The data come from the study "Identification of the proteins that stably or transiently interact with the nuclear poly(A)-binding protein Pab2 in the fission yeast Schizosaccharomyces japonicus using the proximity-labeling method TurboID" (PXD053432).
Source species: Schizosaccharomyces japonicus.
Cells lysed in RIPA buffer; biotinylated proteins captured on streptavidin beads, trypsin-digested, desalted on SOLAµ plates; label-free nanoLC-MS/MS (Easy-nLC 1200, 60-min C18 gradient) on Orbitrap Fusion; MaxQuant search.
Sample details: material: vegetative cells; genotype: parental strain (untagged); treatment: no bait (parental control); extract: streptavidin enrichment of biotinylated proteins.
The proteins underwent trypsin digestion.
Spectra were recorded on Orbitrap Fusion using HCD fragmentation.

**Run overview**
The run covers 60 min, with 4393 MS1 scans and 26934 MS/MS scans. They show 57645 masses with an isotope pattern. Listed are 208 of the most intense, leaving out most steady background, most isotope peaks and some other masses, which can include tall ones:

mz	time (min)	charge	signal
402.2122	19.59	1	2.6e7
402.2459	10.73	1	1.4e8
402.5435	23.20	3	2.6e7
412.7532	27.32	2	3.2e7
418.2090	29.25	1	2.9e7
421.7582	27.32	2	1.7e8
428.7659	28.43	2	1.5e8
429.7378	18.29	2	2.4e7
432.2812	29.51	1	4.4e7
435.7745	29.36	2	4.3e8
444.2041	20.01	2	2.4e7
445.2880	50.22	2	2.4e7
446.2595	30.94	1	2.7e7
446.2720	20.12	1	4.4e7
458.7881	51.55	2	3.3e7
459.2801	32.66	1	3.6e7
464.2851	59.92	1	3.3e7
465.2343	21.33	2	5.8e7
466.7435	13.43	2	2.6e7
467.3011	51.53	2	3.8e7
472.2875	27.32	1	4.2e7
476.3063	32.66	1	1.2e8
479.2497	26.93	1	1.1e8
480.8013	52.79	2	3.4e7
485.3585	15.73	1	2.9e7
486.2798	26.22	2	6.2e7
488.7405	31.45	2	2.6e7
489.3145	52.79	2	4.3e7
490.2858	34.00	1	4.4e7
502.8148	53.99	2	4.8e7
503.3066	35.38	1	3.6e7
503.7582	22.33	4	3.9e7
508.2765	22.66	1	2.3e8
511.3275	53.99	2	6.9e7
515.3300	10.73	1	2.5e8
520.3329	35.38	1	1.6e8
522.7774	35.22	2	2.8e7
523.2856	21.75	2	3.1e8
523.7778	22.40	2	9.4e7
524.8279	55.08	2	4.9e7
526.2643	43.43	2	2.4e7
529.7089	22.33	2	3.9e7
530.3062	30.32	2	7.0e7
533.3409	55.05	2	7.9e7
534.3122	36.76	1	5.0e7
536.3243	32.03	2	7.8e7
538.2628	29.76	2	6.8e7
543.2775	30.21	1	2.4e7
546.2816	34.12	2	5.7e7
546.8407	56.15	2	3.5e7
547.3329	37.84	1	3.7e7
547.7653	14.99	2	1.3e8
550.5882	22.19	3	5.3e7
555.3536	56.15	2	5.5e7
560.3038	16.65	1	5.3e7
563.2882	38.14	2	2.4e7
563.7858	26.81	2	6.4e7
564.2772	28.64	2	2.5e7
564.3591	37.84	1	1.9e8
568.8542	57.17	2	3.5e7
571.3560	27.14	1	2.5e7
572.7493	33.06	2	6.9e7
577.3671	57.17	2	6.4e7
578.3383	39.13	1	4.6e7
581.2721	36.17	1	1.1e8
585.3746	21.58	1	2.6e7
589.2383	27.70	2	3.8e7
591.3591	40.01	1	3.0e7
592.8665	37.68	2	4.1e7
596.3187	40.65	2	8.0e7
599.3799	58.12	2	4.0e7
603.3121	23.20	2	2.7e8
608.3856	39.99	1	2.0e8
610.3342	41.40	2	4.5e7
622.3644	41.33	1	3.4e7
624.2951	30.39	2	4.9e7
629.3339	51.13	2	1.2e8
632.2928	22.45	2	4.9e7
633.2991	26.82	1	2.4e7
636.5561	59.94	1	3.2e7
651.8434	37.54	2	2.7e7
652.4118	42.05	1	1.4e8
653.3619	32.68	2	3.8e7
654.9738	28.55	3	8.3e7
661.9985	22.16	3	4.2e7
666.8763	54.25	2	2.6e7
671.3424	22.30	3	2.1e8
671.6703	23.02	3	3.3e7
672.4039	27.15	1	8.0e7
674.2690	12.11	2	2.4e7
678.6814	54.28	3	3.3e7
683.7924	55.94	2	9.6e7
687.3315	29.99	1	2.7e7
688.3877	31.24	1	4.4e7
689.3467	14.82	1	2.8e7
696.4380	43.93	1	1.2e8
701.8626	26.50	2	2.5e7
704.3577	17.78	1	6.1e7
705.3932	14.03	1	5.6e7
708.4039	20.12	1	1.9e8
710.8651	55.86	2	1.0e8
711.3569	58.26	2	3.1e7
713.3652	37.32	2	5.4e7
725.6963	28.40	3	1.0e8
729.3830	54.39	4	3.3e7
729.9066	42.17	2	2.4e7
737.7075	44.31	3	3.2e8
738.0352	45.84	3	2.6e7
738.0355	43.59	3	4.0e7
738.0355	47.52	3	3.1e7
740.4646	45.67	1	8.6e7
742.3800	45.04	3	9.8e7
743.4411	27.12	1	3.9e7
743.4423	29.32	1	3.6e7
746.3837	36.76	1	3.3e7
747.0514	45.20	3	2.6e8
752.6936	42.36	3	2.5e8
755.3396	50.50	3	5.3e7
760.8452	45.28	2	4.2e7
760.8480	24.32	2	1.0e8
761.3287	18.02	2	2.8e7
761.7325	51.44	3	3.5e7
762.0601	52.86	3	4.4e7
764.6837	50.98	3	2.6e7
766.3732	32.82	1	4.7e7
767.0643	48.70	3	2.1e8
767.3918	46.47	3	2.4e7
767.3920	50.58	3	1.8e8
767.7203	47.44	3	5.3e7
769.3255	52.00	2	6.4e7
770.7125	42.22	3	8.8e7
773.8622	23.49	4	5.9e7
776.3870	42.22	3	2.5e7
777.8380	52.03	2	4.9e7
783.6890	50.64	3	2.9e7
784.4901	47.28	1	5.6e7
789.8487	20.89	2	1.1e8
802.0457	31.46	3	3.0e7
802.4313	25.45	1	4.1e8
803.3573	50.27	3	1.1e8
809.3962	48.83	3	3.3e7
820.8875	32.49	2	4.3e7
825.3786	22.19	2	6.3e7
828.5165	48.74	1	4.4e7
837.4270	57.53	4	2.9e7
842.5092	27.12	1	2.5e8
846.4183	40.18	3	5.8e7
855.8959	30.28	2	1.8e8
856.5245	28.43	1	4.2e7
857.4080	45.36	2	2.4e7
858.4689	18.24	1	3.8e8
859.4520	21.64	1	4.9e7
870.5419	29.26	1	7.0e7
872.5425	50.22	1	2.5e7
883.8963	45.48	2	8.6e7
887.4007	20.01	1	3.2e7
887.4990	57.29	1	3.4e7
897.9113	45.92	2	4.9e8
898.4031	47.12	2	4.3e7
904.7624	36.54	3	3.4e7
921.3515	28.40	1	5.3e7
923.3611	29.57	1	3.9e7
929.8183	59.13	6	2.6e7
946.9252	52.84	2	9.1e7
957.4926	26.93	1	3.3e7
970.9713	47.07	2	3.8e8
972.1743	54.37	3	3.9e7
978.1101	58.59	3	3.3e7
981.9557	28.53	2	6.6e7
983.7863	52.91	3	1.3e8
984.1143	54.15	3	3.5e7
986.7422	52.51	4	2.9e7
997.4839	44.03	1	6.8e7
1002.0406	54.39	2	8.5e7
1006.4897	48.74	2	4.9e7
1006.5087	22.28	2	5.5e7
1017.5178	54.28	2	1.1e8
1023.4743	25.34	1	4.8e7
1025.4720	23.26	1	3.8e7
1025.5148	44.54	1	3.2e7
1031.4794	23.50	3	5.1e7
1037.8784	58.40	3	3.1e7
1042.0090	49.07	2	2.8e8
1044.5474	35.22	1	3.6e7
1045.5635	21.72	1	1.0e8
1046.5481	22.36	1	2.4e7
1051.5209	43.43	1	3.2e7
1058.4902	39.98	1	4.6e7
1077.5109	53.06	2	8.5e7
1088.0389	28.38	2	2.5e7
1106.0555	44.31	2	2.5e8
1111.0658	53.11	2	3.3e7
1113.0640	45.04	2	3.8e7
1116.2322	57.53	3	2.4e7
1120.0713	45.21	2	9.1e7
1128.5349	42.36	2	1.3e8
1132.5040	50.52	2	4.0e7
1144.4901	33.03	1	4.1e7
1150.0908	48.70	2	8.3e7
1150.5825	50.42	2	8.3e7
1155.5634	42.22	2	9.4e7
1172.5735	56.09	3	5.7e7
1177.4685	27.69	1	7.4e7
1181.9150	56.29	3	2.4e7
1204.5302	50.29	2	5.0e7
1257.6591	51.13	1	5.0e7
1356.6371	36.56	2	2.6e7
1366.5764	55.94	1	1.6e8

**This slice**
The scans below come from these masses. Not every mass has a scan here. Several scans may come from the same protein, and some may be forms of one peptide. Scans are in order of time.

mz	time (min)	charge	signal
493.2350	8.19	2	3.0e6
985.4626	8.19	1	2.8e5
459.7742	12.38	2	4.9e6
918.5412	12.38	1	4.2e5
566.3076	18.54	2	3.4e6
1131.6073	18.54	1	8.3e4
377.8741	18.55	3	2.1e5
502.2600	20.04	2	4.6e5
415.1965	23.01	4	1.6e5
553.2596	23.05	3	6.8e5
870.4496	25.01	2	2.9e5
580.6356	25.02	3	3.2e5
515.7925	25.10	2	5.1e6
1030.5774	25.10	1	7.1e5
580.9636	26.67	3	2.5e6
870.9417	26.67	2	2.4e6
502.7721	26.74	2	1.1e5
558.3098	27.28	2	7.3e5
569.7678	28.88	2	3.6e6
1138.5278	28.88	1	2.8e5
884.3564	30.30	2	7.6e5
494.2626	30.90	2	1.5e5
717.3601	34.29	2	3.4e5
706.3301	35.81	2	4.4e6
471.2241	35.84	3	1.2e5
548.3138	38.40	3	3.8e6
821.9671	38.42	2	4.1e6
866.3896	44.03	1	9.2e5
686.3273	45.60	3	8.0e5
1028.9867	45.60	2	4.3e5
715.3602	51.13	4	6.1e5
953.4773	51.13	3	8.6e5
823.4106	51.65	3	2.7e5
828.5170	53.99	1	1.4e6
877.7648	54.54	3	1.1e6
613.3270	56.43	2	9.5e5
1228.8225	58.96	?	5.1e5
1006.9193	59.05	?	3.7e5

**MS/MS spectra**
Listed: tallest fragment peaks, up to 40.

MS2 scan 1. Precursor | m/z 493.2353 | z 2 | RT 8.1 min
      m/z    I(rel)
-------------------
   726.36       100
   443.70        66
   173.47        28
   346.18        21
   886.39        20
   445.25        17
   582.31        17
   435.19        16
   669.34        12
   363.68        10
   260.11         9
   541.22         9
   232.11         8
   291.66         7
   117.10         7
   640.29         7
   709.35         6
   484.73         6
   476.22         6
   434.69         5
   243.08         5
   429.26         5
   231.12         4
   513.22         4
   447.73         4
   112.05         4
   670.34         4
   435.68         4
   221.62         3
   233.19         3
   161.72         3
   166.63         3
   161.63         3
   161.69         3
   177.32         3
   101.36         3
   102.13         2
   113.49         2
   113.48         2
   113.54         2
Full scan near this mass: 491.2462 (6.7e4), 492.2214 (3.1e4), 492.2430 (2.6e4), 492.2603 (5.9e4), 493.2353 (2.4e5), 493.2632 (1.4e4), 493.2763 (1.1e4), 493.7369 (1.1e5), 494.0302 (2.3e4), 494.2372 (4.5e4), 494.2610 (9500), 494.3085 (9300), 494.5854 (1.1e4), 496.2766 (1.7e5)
ID: VC(+57.02)GSHVGNR
Chance of being right: 99%
Peak annotations: [(726.36, "y7"), (443.70, "y8^2+"), (346.18, "y3"), (886.39, "y8"), (445.25, "y4"), (582.31, "y5"), (435.19, "y8-NH3^2+"), (669.34, "y6"), (363.68, "y7^2+"), (260.11, "b2"), (541.22, "b5"), (232.11, "a2"), (291.66, "y5^2+"), (640.29, "b6"), (434.69, "y8-H2O^2+")]

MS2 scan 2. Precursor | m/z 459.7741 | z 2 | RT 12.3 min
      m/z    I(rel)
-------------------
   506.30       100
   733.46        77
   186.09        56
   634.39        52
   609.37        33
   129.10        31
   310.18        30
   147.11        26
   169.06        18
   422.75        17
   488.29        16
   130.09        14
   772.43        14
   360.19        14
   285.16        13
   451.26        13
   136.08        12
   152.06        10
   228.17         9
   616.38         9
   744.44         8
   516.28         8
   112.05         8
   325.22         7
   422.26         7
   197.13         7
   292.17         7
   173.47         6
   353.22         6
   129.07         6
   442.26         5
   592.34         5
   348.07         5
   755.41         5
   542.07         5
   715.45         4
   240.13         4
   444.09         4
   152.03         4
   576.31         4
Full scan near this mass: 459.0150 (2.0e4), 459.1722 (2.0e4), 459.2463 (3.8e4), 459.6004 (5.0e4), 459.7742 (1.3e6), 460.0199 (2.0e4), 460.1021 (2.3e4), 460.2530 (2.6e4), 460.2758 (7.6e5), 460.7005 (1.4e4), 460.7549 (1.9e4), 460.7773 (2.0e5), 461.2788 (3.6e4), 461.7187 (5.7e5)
ID: GQVKPVYK
Chance of being right: 99%
Peak annotations: [(506.30, "y4"), (733.46, "y6"), (186.09, "b2"), (634.39, "y5"), (609.37, "b6"), (129.10, "y1-H2O"), (310.18, "y2"), (147.11, "y1"), (169.06, "b2-NH3"), (422.75, "y7-NH3^2+"), (488.29, "y4-H2O"), (130.09, "y1-NH3"), (772.43, "b7"), (360.19, "int(PVY)"), (285.16, "b3"), (451.26, "parent-NH3^2+"), (136.08, "imm(Y)"), (228.17, "int(VK)"), (744.44, "a7"), (325.22, "int(VKP)"), (197.13, "int(PV)"), (292.17, "y2-H2O"), (592.34, "b6-NH3"), (755.41, "b7-NH3")]

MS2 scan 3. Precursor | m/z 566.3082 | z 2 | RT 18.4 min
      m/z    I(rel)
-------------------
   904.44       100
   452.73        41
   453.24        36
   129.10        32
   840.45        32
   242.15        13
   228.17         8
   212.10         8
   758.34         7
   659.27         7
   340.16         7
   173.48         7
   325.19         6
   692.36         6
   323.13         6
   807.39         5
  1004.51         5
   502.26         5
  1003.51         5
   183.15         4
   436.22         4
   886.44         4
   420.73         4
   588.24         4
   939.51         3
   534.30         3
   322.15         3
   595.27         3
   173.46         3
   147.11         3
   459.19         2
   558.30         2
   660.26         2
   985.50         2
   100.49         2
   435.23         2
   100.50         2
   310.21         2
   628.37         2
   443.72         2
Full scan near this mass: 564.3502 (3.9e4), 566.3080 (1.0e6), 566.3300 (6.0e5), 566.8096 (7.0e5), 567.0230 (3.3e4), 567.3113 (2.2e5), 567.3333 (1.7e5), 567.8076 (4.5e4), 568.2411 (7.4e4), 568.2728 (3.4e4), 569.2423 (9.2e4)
ID: KVPDM(+15.99)VEAVK
Chance of being right: 99%
Peak annotations: [(904.44, "y8"), (452.73, "y8^2+"), (129.10, "y1-H2O"), (840.45, "y8-CH4SO"), (228.17, "b2"), (659.27, "int(PDM(+15.99)VEA)"), (692.36, "y6"), (807.39, "y7"), (1004.51, "y9 isotope"), (502.26, "y9^2+"), (1003.51, "y9"), (886.44, "b8"), (420.73, "y8-CH4SO^2+"), (588.24, "int(PDM(+15.99)VE)"), (939.51, "y9-CH4SO"), (534.30, "parent-CH4SO^2+"), (147.11, "y1"), (459.19, "int(VPDM(+15.99))"), (985.50, "b9"), (628.37, "y6-CH4SO"), (443.72, "b8^2+")]

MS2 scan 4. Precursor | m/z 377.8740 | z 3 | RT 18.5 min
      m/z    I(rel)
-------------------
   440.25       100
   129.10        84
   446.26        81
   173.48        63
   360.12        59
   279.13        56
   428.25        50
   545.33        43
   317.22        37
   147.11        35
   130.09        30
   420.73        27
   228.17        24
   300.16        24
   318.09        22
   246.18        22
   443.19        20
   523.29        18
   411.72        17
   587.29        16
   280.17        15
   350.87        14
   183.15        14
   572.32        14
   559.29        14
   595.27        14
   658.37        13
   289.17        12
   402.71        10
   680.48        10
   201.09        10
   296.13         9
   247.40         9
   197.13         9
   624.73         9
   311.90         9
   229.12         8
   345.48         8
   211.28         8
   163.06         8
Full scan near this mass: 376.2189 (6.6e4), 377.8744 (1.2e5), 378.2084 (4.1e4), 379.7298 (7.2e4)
ID: KVPDM(+15.99)VEAVK
Chance of being right: 99%
Peak annotations: [(440.25, "b4"), (129.10, "y1-H2O"), (446.26, "y4"), (360.12, "int(PDM(+15.99))"), (428.25, "y4-H2O"), (545.33, "y5"), (317.22, "y3"), (147.11, "y1"), (130.09, "y1-NH3"), (228.17, "b2"), (300.16, "int(VEA)"), (246.18, "y2"), (587.29, "b5"), (559.29, "a5"), (201.09, "int(EA)"), (197.13, "int(VP)"), (229.12, "int(VE)")]

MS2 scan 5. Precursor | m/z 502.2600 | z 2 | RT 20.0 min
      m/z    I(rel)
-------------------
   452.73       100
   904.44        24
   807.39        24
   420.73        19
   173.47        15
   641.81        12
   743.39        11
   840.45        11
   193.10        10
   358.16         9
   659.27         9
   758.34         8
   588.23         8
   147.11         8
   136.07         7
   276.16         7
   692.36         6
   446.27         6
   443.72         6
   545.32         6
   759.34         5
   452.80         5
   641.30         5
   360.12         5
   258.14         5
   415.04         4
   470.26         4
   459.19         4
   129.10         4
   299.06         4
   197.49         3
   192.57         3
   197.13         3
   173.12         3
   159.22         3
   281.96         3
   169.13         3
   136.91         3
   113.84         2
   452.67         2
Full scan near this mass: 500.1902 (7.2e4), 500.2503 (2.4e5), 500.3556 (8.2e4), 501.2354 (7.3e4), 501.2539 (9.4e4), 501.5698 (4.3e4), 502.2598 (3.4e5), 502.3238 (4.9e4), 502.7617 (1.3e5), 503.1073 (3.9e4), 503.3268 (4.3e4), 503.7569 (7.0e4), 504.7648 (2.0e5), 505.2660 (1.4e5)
Relative to scan 4, the neutral mass is about 128.09 Da lighter. Shared peaks include scan 4's y1 and y5. Moved by the same mass: that scan's b5 to 459.19 (b4 here).
ID: VPDM(+15.99)VEAVK
Chance of being right: 99%
Peak annotations: [(452.73, "y8^2+"), (904.44, "y8"), (807.39, "y7"), (420.73, "y8-CH4SO^2+"), (743.39, "y7-CH4SO"), (840.45, "y8-CH4SO"), (659.27, "int(PDM(+15.99)VEA)"), (758.34, "b7"), (588.23, "int(PDM(+15.99)VE)"), (147.11, "y1"), (692.36, "y6"), (443.72, "y8-H2O^2+"), (545.32, "y5"), (360.12, "int(PDM(+15.99))"), (470.26, "parent-CH4SO^2+"), (459.19, "b4"), (129.10, "y1-H2O"), (197.13, "b2"), (169.13, "a2")]

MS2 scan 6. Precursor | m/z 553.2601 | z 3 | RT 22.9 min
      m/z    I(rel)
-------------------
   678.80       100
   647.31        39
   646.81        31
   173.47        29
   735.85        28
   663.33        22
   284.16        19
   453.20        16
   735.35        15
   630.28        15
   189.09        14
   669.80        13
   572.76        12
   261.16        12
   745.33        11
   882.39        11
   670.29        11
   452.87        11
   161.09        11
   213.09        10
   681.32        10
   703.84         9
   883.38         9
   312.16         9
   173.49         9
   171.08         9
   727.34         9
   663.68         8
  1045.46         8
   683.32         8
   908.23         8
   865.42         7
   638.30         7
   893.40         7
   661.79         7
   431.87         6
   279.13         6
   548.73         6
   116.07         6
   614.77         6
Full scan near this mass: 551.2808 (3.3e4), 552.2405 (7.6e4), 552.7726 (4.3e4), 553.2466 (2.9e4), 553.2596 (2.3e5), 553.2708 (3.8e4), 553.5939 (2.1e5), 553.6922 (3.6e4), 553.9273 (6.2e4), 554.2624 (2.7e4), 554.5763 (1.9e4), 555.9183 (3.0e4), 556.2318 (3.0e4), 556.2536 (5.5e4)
ID: STLPDVYHAM(+15.99)HENK
Chance of being right: 99%
Peak annotations: [(678.80, "y11^2+"), (647.31, "y11-CH4SO^2+ isotope"), (646.81, "y11-CH4SO^2+"), (284.16, "b3-H2O"), (453.20, "y11^3+ isotope"), (735.35, "y12^2+"), (630.28, "y10^2+"), (189.09, "b2"), (669.80, "y11-H2O^2+"), (572.76, "y9^2+"), (261.16, "y2"), (745.33, "y6"), (882.39, "y7"), (670.29, "y11-NH3^2+"), (452.87, "y11^3+"), (161.09, "a2"), (213.09, "int(PD)"), (312.16, "int(PDV)"), (171.08, "b2-H2O"), (1045.46, "y8"), (683.32, "int(PDVYHA)")]

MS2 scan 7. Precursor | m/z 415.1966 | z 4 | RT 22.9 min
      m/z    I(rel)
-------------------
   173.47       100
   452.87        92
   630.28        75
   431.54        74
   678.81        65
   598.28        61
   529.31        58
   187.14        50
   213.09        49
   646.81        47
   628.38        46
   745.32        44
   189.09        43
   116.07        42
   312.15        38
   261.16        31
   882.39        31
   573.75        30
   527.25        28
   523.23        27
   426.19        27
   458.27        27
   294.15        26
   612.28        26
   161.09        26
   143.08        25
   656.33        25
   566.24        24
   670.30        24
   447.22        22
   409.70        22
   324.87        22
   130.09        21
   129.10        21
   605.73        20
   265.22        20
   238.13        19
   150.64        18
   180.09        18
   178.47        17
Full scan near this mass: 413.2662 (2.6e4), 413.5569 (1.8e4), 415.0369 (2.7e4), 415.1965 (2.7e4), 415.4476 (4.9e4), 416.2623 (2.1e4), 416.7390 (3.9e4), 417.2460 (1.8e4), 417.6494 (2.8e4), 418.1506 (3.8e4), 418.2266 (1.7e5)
Same neutral mass as scan 6, in a different charge state and at about the same time. Recurring here: scan 6's b2, y2, y6, y7, y10^2+, y11^2+ and y11^3+.
ID: STLPDVYHAM(+15.99)HENK
Chance of being right: 99%
Peak annotations: [(452.87, "y11^3+"), (630.28, "y10^2+"), (678.81, "y11^2+"), (598.28, "y10-CH4SO^2+"), (745.32, "y6"), (189.09, "b2"), (312.15, "int(PDV)"), (261.16, "y2"), (882.39, "y7"), (527.25, "y4"), (523.23, "y8^2+"), (161.09, "a2"), (670.30, "y11-NH3^2+"), (130.09, "y1-NH3"), (129.10, "y1-H2O")]

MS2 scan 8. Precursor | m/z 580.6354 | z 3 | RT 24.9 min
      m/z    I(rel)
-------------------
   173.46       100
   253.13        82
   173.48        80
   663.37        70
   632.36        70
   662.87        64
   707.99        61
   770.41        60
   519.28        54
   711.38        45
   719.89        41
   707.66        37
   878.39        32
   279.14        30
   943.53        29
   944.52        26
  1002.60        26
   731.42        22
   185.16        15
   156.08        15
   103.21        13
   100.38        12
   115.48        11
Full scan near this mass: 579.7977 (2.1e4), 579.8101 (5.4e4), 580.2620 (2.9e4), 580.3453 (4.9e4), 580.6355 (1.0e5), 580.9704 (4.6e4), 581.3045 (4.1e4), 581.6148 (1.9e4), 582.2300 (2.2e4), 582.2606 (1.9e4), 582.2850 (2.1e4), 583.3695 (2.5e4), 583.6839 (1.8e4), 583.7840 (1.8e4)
ID: EATNGGAHGTLVLSTSPK
Chance of being right: 90%
Peak annotations: [(663.37, "y14^2+ isotope"), (632.36, "y6"), (662.87, "y14^2+"), (770.41, "y16^2+"), (519.28, "y5"), (719.89, "y15^2+"), (878.39, "b10-H2O"), (1002.60, "y10")]

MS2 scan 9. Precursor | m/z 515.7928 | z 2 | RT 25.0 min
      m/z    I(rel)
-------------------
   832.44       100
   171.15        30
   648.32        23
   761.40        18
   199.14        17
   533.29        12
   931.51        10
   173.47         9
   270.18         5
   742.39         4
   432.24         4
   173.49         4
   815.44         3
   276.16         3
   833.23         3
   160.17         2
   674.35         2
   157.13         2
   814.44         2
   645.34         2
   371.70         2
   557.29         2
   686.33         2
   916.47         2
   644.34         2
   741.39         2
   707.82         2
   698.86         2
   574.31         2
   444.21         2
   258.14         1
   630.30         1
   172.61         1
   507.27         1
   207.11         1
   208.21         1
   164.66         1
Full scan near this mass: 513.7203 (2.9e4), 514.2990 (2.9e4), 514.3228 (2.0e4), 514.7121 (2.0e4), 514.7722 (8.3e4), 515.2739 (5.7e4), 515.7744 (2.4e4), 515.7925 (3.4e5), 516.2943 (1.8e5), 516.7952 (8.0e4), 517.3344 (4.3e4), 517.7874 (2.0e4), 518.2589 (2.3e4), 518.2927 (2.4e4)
ID: VVAIDTGVEK
Chance of being right: 99%
Peak annotations: [(832.44, "y8"), (171.15, "a2"), (648.32, "y6"), (761.40, "y7"), (199.14, "b2"), (533.29, "y5"), (931.51, "y9"), (270.18, "b3"), (432.24, "y4"), (276.16, "y2"), (814.44, "y8-H2O"), (258.14, "y2-H2O")]

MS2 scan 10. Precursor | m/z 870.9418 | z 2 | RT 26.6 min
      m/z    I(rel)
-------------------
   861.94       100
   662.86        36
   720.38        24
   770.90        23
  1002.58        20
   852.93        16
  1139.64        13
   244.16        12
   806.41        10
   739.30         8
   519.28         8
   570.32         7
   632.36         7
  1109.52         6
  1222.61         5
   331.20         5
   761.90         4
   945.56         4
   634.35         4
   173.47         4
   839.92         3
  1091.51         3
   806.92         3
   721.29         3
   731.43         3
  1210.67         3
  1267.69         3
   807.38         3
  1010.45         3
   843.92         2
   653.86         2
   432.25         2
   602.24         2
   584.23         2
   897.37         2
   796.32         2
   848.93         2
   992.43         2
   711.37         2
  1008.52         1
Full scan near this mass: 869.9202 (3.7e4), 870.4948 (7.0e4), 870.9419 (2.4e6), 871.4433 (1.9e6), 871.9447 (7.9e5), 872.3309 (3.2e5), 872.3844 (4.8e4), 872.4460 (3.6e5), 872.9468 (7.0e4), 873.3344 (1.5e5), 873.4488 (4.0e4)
Relative to scan 8, the neutral mass is about 0.98 Da heavier. The peaks in common include that scan's y5, y6, y10 and y14^2+. Moved by the same mass, divided by the ion's charge: that scan's y15^2+ to 720.38, y16^2+ to 770.90.
ID: EATN(+0.98)GGAHGTLVLSTSPK
Chance of being right: 99%
Peak annotations: [(861.94, "parent-H2O^2+"), (662.86, "y14^2+"), (720.38, "y15^2+"), (770.90, "y16^2+"), (1002.58, "y10"), (1139.64, "y11"), (244.16, "y2"), (739.30, "b8"), (519.28, "y5"), (570.32, "y11^2+"), (632.36, "y6"), (1109.52, "b12"), (1222.61, "b13"), (331.20, "y3"), (761.90, "y16-H2O^2+"), (945.56, "y9"), (634.35, "y13^2+"), (1091.51, "b12-H2O"), (721.29, "b8-H2O"), (731.43, "y7"), (1210.67, "y12"), (1267.69, "y13"), (1010.45, "b11"), (653.86, "y14-H2O^2+"), (432.25, "y4"), (602.24, "b7"), (584.23, "b7-H2O"), (897.37, "b10"), (796.32, "b9"), (711.37, "y15-H2O^2+")]

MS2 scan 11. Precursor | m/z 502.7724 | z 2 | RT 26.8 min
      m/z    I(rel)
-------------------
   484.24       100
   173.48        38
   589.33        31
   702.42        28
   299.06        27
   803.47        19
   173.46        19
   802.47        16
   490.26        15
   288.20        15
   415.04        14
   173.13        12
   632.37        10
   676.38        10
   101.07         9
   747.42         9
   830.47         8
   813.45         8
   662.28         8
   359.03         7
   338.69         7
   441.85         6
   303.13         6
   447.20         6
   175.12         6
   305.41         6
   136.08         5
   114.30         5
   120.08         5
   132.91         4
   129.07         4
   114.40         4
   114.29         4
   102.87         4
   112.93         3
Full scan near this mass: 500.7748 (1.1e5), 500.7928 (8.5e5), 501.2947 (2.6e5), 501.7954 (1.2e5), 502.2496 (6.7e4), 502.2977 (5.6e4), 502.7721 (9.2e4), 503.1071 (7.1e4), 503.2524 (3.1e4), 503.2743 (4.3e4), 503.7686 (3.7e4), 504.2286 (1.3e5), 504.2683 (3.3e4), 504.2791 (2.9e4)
ID: SSQIVSDLR
Chance of being right: 99%
Peak annotations: [(589.33, "y5"), (702.42, "y6"), (490.26, "y4"), (288.20, "y2"), (101.07, "imm(Q)"), (830.47, "y7"), (813.45, "y7-NH3"), (303.13, "b3"), (175.12, "y1")]

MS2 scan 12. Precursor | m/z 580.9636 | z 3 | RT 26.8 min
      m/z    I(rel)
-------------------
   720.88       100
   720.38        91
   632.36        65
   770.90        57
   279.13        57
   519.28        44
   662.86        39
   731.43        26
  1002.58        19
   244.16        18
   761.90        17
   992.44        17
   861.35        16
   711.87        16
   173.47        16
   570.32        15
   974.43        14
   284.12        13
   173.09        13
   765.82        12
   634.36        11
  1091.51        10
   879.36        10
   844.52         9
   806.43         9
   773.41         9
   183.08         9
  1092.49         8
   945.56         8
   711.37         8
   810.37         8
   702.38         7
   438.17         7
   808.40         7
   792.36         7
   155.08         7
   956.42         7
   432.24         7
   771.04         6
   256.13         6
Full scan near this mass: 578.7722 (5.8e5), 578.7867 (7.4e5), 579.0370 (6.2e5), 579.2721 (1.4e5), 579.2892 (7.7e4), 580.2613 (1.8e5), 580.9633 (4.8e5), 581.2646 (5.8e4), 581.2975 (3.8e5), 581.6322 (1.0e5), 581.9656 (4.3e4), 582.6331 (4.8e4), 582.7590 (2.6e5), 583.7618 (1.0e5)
Same neutral mass as scan 10, in a different charge state and at about the same time. Shared peaks include that scan's y7, y9, y10, y11^2+, y13^2+, y14^2+, y15^2+ and y16^2+.
ID: EATN(+0.98)GGAHGTLVLSTSPK
Chance of being right: 99%
Peak annotations: [(720.88, "y15^2+ isotope"), (720.38, "y15^2+"), (632.36, "y6"), (770.90, "y16^2+"), (519.28, "y5"), (662.86, "y14^2+"), (731.43, "y7"), (1002.58, "y10"), (244.16, "y2"), (761.90, "y16-H2O^2+"), (992.44, "b11-H2O"), (711.87, "y15-NH3^2+"), (570.32, "y11^2+"), (284.12, "b3-H2O"), (173.09, "a2"), (634.36, "y13^2+"), (1091.51, "b12-H2O"), (879.36, "b10-H2O"), (844.52, "y8"), (806.43, "y17^2+"), (183.08, "b2-H2O"), (1092.49, "b12-NH3"), (945.56, "y9"), (711.37, "y15-H2O^2+"), (432.24, "y4")]

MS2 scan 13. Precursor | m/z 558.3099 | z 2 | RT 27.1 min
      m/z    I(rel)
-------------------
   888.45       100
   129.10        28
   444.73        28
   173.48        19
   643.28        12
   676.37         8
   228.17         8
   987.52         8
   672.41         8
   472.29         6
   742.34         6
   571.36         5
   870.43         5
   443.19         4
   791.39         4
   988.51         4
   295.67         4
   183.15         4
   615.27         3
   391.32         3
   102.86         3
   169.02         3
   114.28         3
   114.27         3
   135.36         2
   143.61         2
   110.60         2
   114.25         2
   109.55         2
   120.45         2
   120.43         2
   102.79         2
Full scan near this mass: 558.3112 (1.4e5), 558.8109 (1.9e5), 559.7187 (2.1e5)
Relative to scan 3, this peptide measures about 16.00 Da lighter. Recurring here: that scan's b2. Shifted by that mass, divided by the ion's charge: scan 3's b8 to 870.43, y6 to 676.37, y7 to 791.39, y8 to 888.45, y8^2+ to 444.73.
ID: KVPDMVEAVK
Chance of being right: 99%
Peak annotations: [(888.45, "y8"), (129.10, "y1-H2O"), (444.73, "y8^2+"), (643.28, "int(PDMVEA)"), (676.37, "y6"), (228.17, "b2"), (987.52, "y9"), (870.43, "b8"), (443.19, "int(VPDM)"), (791.39, "y7")]

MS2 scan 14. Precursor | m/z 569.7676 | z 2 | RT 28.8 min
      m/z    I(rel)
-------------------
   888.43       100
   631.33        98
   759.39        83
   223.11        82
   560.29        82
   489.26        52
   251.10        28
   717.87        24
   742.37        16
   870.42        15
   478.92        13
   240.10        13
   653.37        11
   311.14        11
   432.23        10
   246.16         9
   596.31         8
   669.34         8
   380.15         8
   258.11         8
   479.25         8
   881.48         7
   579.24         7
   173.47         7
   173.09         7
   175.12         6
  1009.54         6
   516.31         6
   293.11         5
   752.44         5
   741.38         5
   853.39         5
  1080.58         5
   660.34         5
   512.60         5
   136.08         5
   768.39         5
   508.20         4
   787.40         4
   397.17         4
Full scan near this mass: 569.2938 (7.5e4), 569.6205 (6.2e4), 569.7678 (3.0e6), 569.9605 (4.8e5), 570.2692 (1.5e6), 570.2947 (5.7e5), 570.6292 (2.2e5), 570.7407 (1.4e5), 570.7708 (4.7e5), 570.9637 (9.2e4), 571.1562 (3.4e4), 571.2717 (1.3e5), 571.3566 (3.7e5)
ID: SYEQAAGWAR
Chance of being right: 99%
Peak annotations: [(888.43, "y8"), (631.33, "y6"), (759.39, "y7"), (223.11, "a2"), (560.29, "y5"), (489.26, "y4"), (251.10, "b2"), (742.37, "y7-NH3"), (870.42, "y8-H2O"), (240.10, "int(EQ-H2O)"), (432.23, "y3"), (246.16, "y2"), (380.15, "b3"), (258.11, "int(EQ)"), (579.24, "b5"), (175.12, "y1"), (293.11, "int(YE)"), (136.08, "imm(Y)"), (508.20, "b4")]

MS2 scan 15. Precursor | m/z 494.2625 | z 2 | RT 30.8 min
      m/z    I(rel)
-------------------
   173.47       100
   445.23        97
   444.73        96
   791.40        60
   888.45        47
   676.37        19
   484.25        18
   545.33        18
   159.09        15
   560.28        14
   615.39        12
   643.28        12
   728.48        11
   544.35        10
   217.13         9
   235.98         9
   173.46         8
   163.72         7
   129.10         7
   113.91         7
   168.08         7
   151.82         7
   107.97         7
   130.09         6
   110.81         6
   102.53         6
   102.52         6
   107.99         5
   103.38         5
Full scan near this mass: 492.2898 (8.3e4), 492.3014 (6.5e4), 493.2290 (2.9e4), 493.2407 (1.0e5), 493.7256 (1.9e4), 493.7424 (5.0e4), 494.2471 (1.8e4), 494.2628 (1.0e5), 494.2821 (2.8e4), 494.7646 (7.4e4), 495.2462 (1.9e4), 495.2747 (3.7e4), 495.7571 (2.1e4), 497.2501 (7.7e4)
Compared with scan 5, this peptide measures about 16.00 Da lighter. The peaks in common include scan 5's y5. Shifted by that mass, divided by the ion's charge: scan 5's y6 to 676.37, y7 to 791.40, y8 to 888.45, y8^2+ to 444.73.
ID: VPDMVEAVK
Chance of being right: 99%
Peak annotations: [(445.23, "y8^2+ isotope"), (444.73, "y8^2+"), (791.40, "y7"), (888.45, "y8"), (676.37, "y6"), (545.33, "y5"), (129.10, "y1-H2O"), (130.09, "y1-NH3")]

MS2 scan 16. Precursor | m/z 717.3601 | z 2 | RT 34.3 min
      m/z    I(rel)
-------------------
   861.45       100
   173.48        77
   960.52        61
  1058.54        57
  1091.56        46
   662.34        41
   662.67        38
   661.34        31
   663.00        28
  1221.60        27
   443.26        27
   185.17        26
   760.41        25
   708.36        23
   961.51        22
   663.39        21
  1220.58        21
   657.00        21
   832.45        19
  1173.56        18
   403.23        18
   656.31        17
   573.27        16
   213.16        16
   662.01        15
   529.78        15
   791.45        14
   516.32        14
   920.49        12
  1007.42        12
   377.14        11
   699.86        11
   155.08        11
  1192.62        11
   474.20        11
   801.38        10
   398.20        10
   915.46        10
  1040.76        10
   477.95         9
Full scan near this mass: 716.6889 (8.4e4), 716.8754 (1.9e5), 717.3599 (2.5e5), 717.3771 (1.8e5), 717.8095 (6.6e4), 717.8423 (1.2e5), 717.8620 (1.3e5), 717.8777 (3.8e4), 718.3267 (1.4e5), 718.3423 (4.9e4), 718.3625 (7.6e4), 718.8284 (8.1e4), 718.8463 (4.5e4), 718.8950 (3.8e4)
ID: PGSTMVTVSMPAGAK
Chance of being right: 99%
Peak annotations: [(861.45, "y9"), (960.52, "y10"), (1091.56, "y11"), (661.34, "y7"), (443.26, "y5"), (760.41, "y8"), (708.36, "parent-H2O^2+"), (656.31, "b7-H2O"), (573.27, "b6"), (155.08, "b2"), (1192.62, "y12"), (474.20, "b5")]

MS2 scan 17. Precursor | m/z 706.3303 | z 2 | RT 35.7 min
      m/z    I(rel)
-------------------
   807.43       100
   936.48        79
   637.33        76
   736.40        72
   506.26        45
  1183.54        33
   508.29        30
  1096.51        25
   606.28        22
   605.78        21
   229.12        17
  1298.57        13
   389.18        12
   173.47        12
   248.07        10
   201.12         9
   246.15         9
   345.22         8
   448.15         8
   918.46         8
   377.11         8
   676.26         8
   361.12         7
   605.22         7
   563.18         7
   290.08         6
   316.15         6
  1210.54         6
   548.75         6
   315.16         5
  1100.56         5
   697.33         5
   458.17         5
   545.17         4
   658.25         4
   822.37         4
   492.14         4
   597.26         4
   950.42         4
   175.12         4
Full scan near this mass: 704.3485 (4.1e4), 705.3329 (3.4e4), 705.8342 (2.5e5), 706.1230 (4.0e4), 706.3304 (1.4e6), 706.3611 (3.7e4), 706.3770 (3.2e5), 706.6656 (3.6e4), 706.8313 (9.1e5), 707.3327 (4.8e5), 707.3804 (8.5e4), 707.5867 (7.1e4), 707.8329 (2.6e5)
ID: LDSC(+57.02)EAVEYVAR
Chance of being right: 99%
Peak annotations: [(807.43, "y7"), (936.48, "y8"), (637.33, "y5"), (736.40, "y6"), (1183.54, "y10"), (508.29, "y4"), (1096.51, "y9"), (229.12, "b2"), (1298.57, "y11"), (248.07, "int(SC(+57.02))"), (201.12, "a2"), (246.15, "y2"), (345.22, "y3"), (448.15, "int(SC(+57.02)EA)"), (918.46, "y8-H2O"), (377.11, "int(SC(+57.02)E)"), (676.26, "b6"), (361.12, "int(C(+57.02)EA)"), (605.22, "b5"), (290.08, "int(C(+57.02)E)"), (316.15, "b3"), (548.75, "y9^2+"), (697.33, "parent-H2O^2+"), (458.17, "b4-H2O"), (658.25, "b6-H2O"), (492.14, "int(DSC(+57.02)E)"), (175.12, "y1")]

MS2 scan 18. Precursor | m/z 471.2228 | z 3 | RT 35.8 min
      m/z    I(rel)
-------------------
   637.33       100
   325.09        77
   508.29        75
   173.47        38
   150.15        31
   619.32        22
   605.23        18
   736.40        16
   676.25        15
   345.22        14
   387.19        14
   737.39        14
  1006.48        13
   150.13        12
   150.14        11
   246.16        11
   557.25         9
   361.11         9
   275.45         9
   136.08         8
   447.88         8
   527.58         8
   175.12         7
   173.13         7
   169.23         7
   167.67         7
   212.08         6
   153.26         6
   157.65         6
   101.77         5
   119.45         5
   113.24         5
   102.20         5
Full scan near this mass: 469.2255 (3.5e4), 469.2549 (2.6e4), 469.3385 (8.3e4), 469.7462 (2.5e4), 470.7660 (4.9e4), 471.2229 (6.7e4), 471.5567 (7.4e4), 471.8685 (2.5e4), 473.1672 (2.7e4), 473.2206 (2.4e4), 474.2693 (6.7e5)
The same neutral mass as scan 17, at another charge and at about the same time. Shared peaks include scan 17's b5, b6, y1, y2, y3, y4, y5 and y6.
ID: LDSC(+57.02)EAVEYVAR
Chance of being right: 99%
Peak annotations: [(637.33, "y5"), (508.29, "y4"), (619.32, "y5-H2O"), (605.23, "b5"), (736.40, "y6"), (676.25, "b6"), (345.22, "y3"), (246.16, "y2"), (361.11, "int(C(+57.02)EA)"), (136.08, "imm(Y)"), (175.12, "y1")]

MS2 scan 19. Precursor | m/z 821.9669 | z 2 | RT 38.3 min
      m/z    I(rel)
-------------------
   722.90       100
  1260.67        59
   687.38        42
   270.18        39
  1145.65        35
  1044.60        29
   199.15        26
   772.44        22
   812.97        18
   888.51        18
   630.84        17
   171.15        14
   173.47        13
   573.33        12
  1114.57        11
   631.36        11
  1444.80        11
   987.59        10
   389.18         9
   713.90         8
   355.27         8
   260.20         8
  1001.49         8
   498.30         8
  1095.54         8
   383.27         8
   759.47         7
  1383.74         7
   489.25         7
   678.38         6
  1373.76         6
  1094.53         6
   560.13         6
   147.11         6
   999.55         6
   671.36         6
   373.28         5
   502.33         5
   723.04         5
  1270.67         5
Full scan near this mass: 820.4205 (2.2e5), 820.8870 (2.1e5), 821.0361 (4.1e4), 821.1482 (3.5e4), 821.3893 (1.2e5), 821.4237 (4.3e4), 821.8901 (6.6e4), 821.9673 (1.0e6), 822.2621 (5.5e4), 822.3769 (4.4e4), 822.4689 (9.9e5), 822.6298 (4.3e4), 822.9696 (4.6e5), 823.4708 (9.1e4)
Against scan 9, the neutral mass is about 612.35 Da heavier. Recurring here: that scan's b2 and b3. Shifted by that mass: scan 9's y2 to 888.51 (y7 here), y4 to 1044.60 (y9 here), y5 to 1145.65 (y10 here), y6 to 1260.67 (y11 here), y7 to 1373.76 (y12 here).
ID: VVAIDTGVEKEELLK
Chance of being right: 99%
Peak annotations: [(722.90, "y13^2+"), (1260.67, "y11"), (687.38, "y12^2+"), (270.18, "b3"), (1145.65, "y10"), (1044.60, "y9"), (199.15, "b2"), (772.44, "y14^2+"), (812.97, "parent-H2O^2+"), (888.51, "y7"), (630.84, "y11^2+"), (171.15, "a2"), (573.33, "y10^2+"), (1444.80, "y13"), (987.59, "y8"), (713.90, "y13-H2O^2+"), (355.27, "y3-H2O"), (260.20, "y2"), (498.30, "b5"), (383.27, "b4"), (759.47, "y6"), (1383.74, "b13"), (678.38, "y12-H2O^2+"), (1373.76, "y12"), (147.11, "y1"), (373.28, "y3"), (502.33, "y4"), (1270.67, "b12")]

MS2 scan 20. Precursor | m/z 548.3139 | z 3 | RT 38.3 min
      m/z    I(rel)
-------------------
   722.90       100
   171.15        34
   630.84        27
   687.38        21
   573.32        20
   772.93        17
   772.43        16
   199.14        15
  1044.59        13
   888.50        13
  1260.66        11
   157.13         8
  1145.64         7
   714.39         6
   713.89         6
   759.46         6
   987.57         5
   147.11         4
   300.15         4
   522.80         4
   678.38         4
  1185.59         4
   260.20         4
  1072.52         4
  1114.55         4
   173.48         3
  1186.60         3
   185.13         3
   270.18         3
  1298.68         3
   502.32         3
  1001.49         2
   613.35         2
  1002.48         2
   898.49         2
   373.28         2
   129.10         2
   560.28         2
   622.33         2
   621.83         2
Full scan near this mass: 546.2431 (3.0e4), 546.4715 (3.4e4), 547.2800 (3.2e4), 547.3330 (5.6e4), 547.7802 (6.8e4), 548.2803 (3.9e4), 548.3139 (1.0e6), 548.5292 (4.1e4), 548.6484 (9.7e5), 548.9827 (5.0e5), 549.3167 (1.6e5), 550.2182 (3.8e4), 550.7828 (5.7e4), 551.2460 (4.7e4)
Same neutral mass as scan 19, at another charge and at about the same time. The peaks in common include that scan's y9, y10, y10^2+, y11, y11^2+, y12^2+, y13^2+ and y14^2+.
ID: VVAIDTGVEKEELLK
Chance of being right: 99%
Peak annotations: [(722.90, "y13^2+"), (171.15, "a2"), (630.84, "y11^2+"), (687.38, "y12^2+"), (573.32, "y10^2+"), (772.93, "y14^2+ isotope"), (772.43, "y14^2+"), (199.14, "b2"), (1044.59, "y9"), (888.50, "y7"), (1260.66, "y11"), (157.13, "int(AI-CO)"), (1145.64, "y10"), (714.39, "y13-H2O^2+ isotope"), (713.89, "y13-H2O^2+"), (759.46, "y6"), (987.57, "y8"), (147.11, "y1"), (300.15, "int(AID)"), (522.80, "y9^2+"), (678.38, "y12-H2O^2+"), (260.20, "y2"), (185.13, "int(AI)"), (270.18, "b3"), (502.32, "y4"), (613.35, "y5-H2O"), (373.28, "y3"), (129.10, "y1-H2O"), (622.33, "y11-H2O^2+ isotope"), (621.83, "y11-H2O^2+")]

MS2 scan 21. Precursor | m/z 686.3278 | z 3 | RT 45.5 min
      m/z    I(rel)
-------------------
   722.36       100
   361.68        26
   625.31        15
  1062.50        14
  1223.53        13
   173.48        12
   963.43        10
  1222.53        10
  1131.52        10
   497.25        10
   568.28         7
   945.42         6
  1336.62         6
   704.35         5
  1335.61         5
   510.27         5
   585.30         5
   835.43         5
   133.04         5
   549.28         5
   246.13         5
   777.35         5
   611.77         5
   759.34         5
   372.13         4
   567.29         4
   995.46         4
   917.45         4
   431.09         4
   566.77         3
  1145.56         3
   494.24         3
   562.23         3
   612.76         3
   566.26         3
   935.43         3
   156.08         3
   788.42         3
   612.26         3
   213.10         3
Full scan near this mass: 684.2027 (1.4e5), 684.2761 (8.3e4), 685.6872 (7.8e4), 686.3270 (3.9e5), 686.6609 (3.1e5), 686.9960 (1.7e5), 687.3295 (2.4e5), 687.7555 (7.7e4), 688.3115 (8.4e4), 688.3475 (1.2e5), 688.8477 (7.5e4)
ID: EAGVHPGEWVC(+57.02)IPGAGGGLGH
Chance of being right: 99%
Peak annotations: [(722.36, "y9"), (361.68, "y9^2+"), (625.31, "y8"), (1062.50, "b10"), (1223.53, "b11 isotope"), (963.43, "b9"), (1222.53, "b11"), (497.25, "y6"), (568.28, "y7"), (945.42, "b9-H2O"), (1336.62, "b12 isotope"), (1335.61, "b12"), (133.04, "imm(C(cam))"), (777.35, "b8"), (611.77, "b11^2+"), (759.34, "b8-H2O"), (995.46, "y11"), (494.24, "b5"), (935.43, "a9"), (156.08, "y1"), (213.10, "y2")]

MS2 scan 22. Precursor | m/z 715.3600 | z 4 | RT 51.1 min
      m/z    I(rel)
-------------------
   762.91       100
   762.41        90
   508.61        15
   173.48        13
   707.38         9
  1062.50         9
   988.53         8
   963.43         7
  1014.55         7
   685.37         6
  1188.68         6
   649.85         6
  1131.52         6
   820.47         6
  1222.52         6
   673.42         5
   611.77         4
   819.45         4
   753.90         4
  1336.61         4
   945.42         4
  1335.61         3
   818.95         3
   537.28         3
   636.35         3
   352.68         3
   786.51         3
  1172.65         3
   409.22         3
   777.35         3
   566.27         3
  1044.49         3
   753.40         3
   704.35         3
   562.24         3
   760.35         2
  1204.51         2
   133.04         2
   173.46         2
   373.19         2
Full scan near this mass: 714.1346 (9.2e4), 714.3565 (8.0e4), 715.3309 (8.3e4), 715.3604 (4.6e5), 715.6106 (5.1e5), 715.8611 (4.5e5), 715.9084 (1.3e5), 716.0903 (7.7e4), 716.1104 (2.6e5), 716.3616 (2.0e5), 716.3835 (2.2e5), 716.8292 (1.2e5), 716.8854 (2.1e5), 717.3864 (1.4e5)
Against scan 21, this peptide measures about 801.45 Da heavier. The peaks in common include scan 21's b8, b9, b10, b11, b11^2+ and b12. Moved by the same mass, divided by the ion's charge: that scan's y2 to 1014.55 (y9 here), y9^2+ to 762.41 (y16^2+ here).
ID: EAGVHPGEWVC(+57.02)IPGAGGGLGHLAVQYAR
Chance of being right: 90%
Peak annotations: [(762.91, "y16^2+ isotope"), (762.41, "y16^2+"), (508.61, "y16^3+"), (707.38, "y6"), (1062.50, "b10"), (963.43, "b9"), (1014.55, "y9"), (685.37, "y14^2+"), (649.85, "y13^2+"), (820.47, "y7"), (1222.52, "b11"), (611.77, "b11^2+"), (819.45, "y17^2+ isotope"), (1336.61, "b12 isotope"), (945.42, "b9-H2O"), (1335.61, "b12"), (818.95, "y17^2+"), (537.28, "y4"), (636.35, "y5"), (409.22, "y3"), (777.35, "b8"), (1044.49, "b10-H2O"), (1204.51, "b11-H2O"), (133.04, "imm(C(cam))"), (373.19, "int(VC(+57.02)I)")]

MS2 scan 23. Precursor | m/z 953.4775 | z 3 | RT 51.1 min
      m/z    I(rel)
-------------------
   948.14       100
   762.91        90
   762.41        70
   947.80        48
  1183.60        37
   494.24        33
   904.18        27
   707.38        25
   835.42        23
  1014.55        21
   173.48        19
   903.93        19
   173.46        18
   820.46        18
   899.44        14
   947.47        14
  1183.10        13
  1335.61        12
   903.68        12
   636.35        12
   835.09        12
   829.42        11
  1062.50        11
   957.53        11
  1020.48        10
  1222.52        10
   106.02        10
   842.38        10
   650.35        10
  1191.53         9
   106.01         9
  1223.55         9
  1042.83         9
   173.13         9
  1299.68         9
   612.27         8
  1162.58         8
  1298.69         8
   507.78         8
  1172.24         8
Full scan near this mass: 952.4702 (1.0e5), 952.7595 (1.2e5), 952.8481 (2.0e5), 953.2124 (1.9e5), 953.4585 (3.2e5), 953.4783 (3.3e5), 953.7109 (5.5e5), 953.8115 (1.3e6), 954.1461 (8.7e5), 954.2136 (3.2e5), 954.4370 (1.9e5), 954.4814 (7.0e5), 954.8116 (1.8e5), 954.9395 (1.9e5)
Same neutral mass as scan 22, at another charge and at about the same time. The peaks in common include that scan's b10, b11, b12, y5, y6, y7, y9 and y16^2+.
ID: EAGVHPGEWVC(+57.02)IPGAGGGLGHLAVQYAR
Chance of being right: 90%
Peak annotations: [(948.14, "parent-NH3^3+ isotope"), (762.91, "y16^2+ isotope"), (762.41, "y16^2+"), (947.80, "parent-NH3^3+"), (494.24, "b5"), (707.38, "y6"), (1014.55, "y9"), (820.46, "y7"), (947.47, "parent-H2O^3+"), (1183.10, "y23^2+"), (1335.61, "b12"), (636.35, "y5"), (1062.50, "b10"), (957.53, "y8"), (1222.52, "b11"), (1298.69, "y13"), (507.78, "y9^2+")]

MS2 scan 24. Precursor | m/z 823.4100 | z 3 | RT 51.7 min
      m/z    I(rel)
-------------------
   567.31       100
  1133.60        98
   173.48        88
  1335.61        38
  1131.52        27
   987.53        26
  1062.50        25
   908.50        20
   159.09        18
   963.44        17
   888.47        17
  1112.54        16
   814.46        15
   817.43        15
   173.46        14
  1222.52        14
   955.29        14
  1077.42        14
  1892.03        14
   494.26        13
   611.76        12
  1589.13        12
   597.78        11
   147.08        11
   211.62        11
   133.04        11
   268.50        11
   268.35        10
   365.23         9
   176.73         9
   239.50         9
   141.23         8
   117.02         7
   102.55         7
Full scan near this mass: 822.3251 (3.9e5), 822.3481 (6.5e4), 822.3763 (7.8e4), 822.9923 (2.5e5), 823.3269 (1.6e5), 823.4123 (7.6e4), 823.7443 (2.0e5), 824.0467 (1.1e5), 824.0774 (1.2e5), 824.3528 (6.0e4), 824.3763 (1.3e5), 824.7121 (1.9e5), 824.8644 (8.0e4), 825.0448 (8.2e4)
Compared with scan 23, the neutral mass is about 390.20 Da lighter. The peaks in common include scan 23's b10, b11 and b12. Shifted by that mass, divided by the ion's charge: that scan's y13 to 908.50 (y10 here), y16^2+ to 567.31 (y13^2+ here).
ID: EAGVHPGEWVC(+57.02)IPGAGGGLGHLAVQ
Chance of being right: 90%
Peak annotations: [(567.31, "y13^2+"), (1133.60, "y13"), (1335.61, "b12"), (1062.50, "b10"), (908.50, "y10"), (159.09, "imm(W)"), (963.44, "b9"), (1222.52, "b11"), (611.76, "b11^2+"), (147.08, "y1"), (133.04, "imm(C(cam))")]

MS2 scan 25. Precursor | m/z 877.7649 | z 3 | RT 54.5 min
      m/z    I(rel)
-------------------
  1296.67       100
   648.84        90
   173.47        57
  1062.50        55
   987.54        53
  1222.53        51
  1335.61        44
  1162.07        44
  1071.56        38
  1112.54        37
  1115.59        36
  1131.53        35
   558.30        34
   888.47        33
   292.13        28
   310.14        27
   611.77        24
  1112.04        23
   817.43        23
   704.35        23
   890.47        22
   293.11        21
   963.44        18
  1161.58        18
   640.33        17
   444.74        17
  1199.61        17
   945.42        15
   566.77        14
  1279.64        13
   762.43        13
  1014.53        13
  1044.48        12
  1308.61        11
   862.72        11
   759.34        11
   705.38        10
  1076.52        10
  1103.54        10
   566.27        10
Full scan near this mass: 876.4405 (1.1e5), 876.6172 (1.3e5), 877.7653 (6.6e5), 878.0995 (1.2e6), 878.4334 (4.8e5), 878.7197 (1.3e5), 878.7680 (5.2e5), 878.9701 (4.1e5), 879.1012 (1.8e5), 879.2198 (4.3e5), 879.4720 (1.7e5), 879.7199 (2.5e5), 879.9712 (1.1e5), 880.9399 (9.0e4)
Against scan 24, the neutral mass is about 163.06 Da heavier. Shared peaks include that scan's b9, b10, b11, b11^2+ and b12. Moved by the same mass, divided by the ion's charge: scan 24's y1 to 310.14 (y2 here), y10 to 1071.56 (y11 here), y13 to 1296.67 (y14 here), y13^2+ to 648.84 (y14^2+ here).
ID: EAGVHPGEWVC(+57.02)IPGAGGGLGHLAVQY
Chance of being right: 90%
Peak annotations: [(1296.67, "y14"), (648.84, "y14^2+"), (1062.50, "b10"), (1222.53, "b11"), (1335.61, "b12"), (1162.07, "b24^2+ isotope"), (1071.56, "y11"), (1112.54, "b23^2+ isotope"), (292.13, "y2-H2O"), (310.14, "y2"), (611.77, "b11^2+"), (1112.04, "b23^2+"), (293.11, "y2-NH3"), (963.44, "b9"), (1161.58, "b24^2+"), (640.33, "y14-NH3^2+"), (1199.61, "y13"), (945.42, "b9-H2O"), (1279.64, "y14-NH3"), (1014.53, "y10"), (1044.48, "b10-H2O"), (759.34, "b8-H2O"), (705.38, "y15^2+"), (1076.52, "b22^2+")]

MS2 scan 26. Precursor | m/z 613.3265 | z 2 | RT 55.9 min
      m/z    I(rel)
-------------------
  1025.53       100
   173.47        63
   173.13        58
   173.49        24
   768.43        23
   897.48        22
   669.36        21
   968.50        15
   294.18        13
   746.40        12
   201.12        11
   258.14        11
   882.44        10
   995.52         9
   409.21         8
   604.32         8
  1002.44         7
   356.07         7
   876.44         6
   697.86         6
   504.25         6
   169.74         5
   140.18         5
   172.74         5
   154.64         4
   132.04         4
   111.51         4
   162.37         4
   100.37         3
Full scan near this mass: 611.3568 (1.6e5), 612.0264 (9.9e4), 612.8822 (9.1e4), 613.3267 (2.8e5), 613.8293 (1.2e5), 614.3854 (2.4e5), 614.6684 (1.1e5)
ID: SLGAEVFLDFK
Chance of being right: 99%
Peak annotations: [(1025.53, "y9"), (173.13, "a2"), (768.43, "y6"), (897.48, "y7"), (669.36, "y5"), (968.50, "y8"), (294.18, "y2"), (201.12, "b2"), (258.14, "b3"), (409.21, "y3"), (604.32, "parent-H2O^2+")]

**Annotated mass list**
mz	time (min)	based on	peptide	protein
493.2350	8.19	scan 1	VC(+57.02)GSHVGNR	alcohol dehydrogenase (B6K422)
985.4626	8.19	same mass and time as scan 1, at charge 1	VC(+57.02)GSHVGNR	alcohol dehydrogenase (B6K422)
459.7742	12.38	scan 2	GQVKPVYK	alcohol dehydrogenase (B6K422)
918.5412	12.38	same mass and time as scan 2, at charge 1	GQVKPVYK	alcohol dehydrogenase (B6K422)
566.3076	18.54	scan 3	KVPDM(+15.99)VEAVK	alcohol dehydrogenase (B6K422)
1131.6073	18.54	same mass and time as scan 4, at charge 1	KVPDM(+15.99)VEAVK	alcohol dehydrogenase (B6K422)
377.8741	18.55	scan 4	KVPDM(+15.99)VEAVK	alcohol dehydrogenase (B6K422)
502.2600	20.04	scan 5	VPDM(+15.99)VEAVK	alcohol dehydrogenase (B6K422)
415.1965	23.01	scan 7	STLPDVYHAM(+15.99)HENK	alcohol dehydrogenase (B6K422)
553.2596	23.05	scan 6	STLPDVYHAM(+15.99)HENK	alcohol dehydrogenase (B6K422)
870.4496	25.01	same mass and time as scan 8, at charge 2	EATNGGAHGTLVLSTSPK	alcohol dehydrogenase (B6K422)
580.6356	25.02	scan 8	EATNGGAHGTLVLSTSPK	alcohol dehydrogenase (B6K422)
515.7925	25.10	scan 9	VVAIDTGVEK	alcohol dehydrogenase (B6K422)
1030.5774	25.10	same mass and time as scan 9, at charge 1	VVAIDTGVEK	alcohol dehydrogenase (B6K422)
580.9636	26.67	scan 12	EATN(+0.98)GGAHGTLVLSTSPK	alcohol dehydrogenase (B6K422)
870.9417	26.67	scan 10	EATN(+0.98)GGAHGTLVLSTSPK	alcohol dehydrogenase (B6K422)
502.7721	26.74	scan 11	SSQIVSDLR	sec24
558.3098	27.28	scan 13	KVPDMVEAVK	alcohol dehydrogenase (B6K422)
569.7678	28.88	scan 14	SYEQAAGWAR	alcohol dehydrogenase (B6K422)
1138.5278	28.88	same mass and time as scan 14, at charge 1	SYEQAAGWAR	alcohol dehydrogenase (B6K422)
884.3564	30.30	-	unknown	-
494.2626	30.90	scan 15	VPDMVEAVK	alcohol dehydrogenase (B6K422)
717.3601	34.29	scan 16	PGSTMVTVSMPAGAK	alcohol dehydrogenase (B6K422)
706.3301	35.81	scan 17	LDSC(+57.02)EAVEYVAR	alcohol dehydrogenase (B6K422)
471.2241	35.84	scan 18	LDSC(+57.02)EAVEYVAR	alcohol dehydrogenase (B6K422)
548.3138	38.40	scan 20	VVAIDTGVEKEELLK	alcohol dehydrogenase (B6K422)
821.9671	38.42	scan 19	VVAIDTGVEKEELLK	alcohol dehydrogenase (B6K422)
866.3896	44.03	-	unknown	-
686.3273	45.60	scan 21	EAGVHPGEWVC(+57.02)IPGAGGGLGH	alcohol dehydrogenase (B6K422)
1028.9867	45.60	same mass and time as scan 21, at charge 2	EAGVHPGEWVC(+57.02)IPGAGGGLGH	alcohol dehydrogenase (B6K422)
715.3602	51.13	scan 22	EAGVHPGEWVC(+57.02)IPGAGGGLGHLAVQYAR	alcohol dehydrogenase (B6K422)
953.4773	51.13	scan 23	EAGVHPGEWVC(+57.02)IPGAGGGLGHLAVQYAR	alcohol dehydrogenase (B6K422)
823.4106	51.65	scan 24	EAGVHPGEWVC(+57.02)IPGAGGGLGHLAVQ	alcohol dehydrogenase (B6K422)
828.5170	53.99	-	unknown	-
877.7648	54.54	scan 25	EAGVHPGEWVC(+57.02)IPGAGGGLGHLAVQY	alcohol dehydrogenase (B6K422)
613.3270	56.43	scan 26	SLGAEVFLDFK	alcohol dehydrogenase (B6K422)
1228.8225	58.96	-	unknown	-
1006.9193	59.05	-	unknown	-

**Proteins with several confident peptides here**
- Scans 1, 2, 3, 4, 5, 6, 7, 8, 9, 10, 12, 13, 14, 15, 16, 17, 18, 19, 20, 21, 22, 23, 24, 25 and 26: 16 peptides of alcohol dehydrogenase (SJAG_01414, B6K422). These scans cover residues 167-194, 200-278, 293-321 and 326-339 of its 350 residues.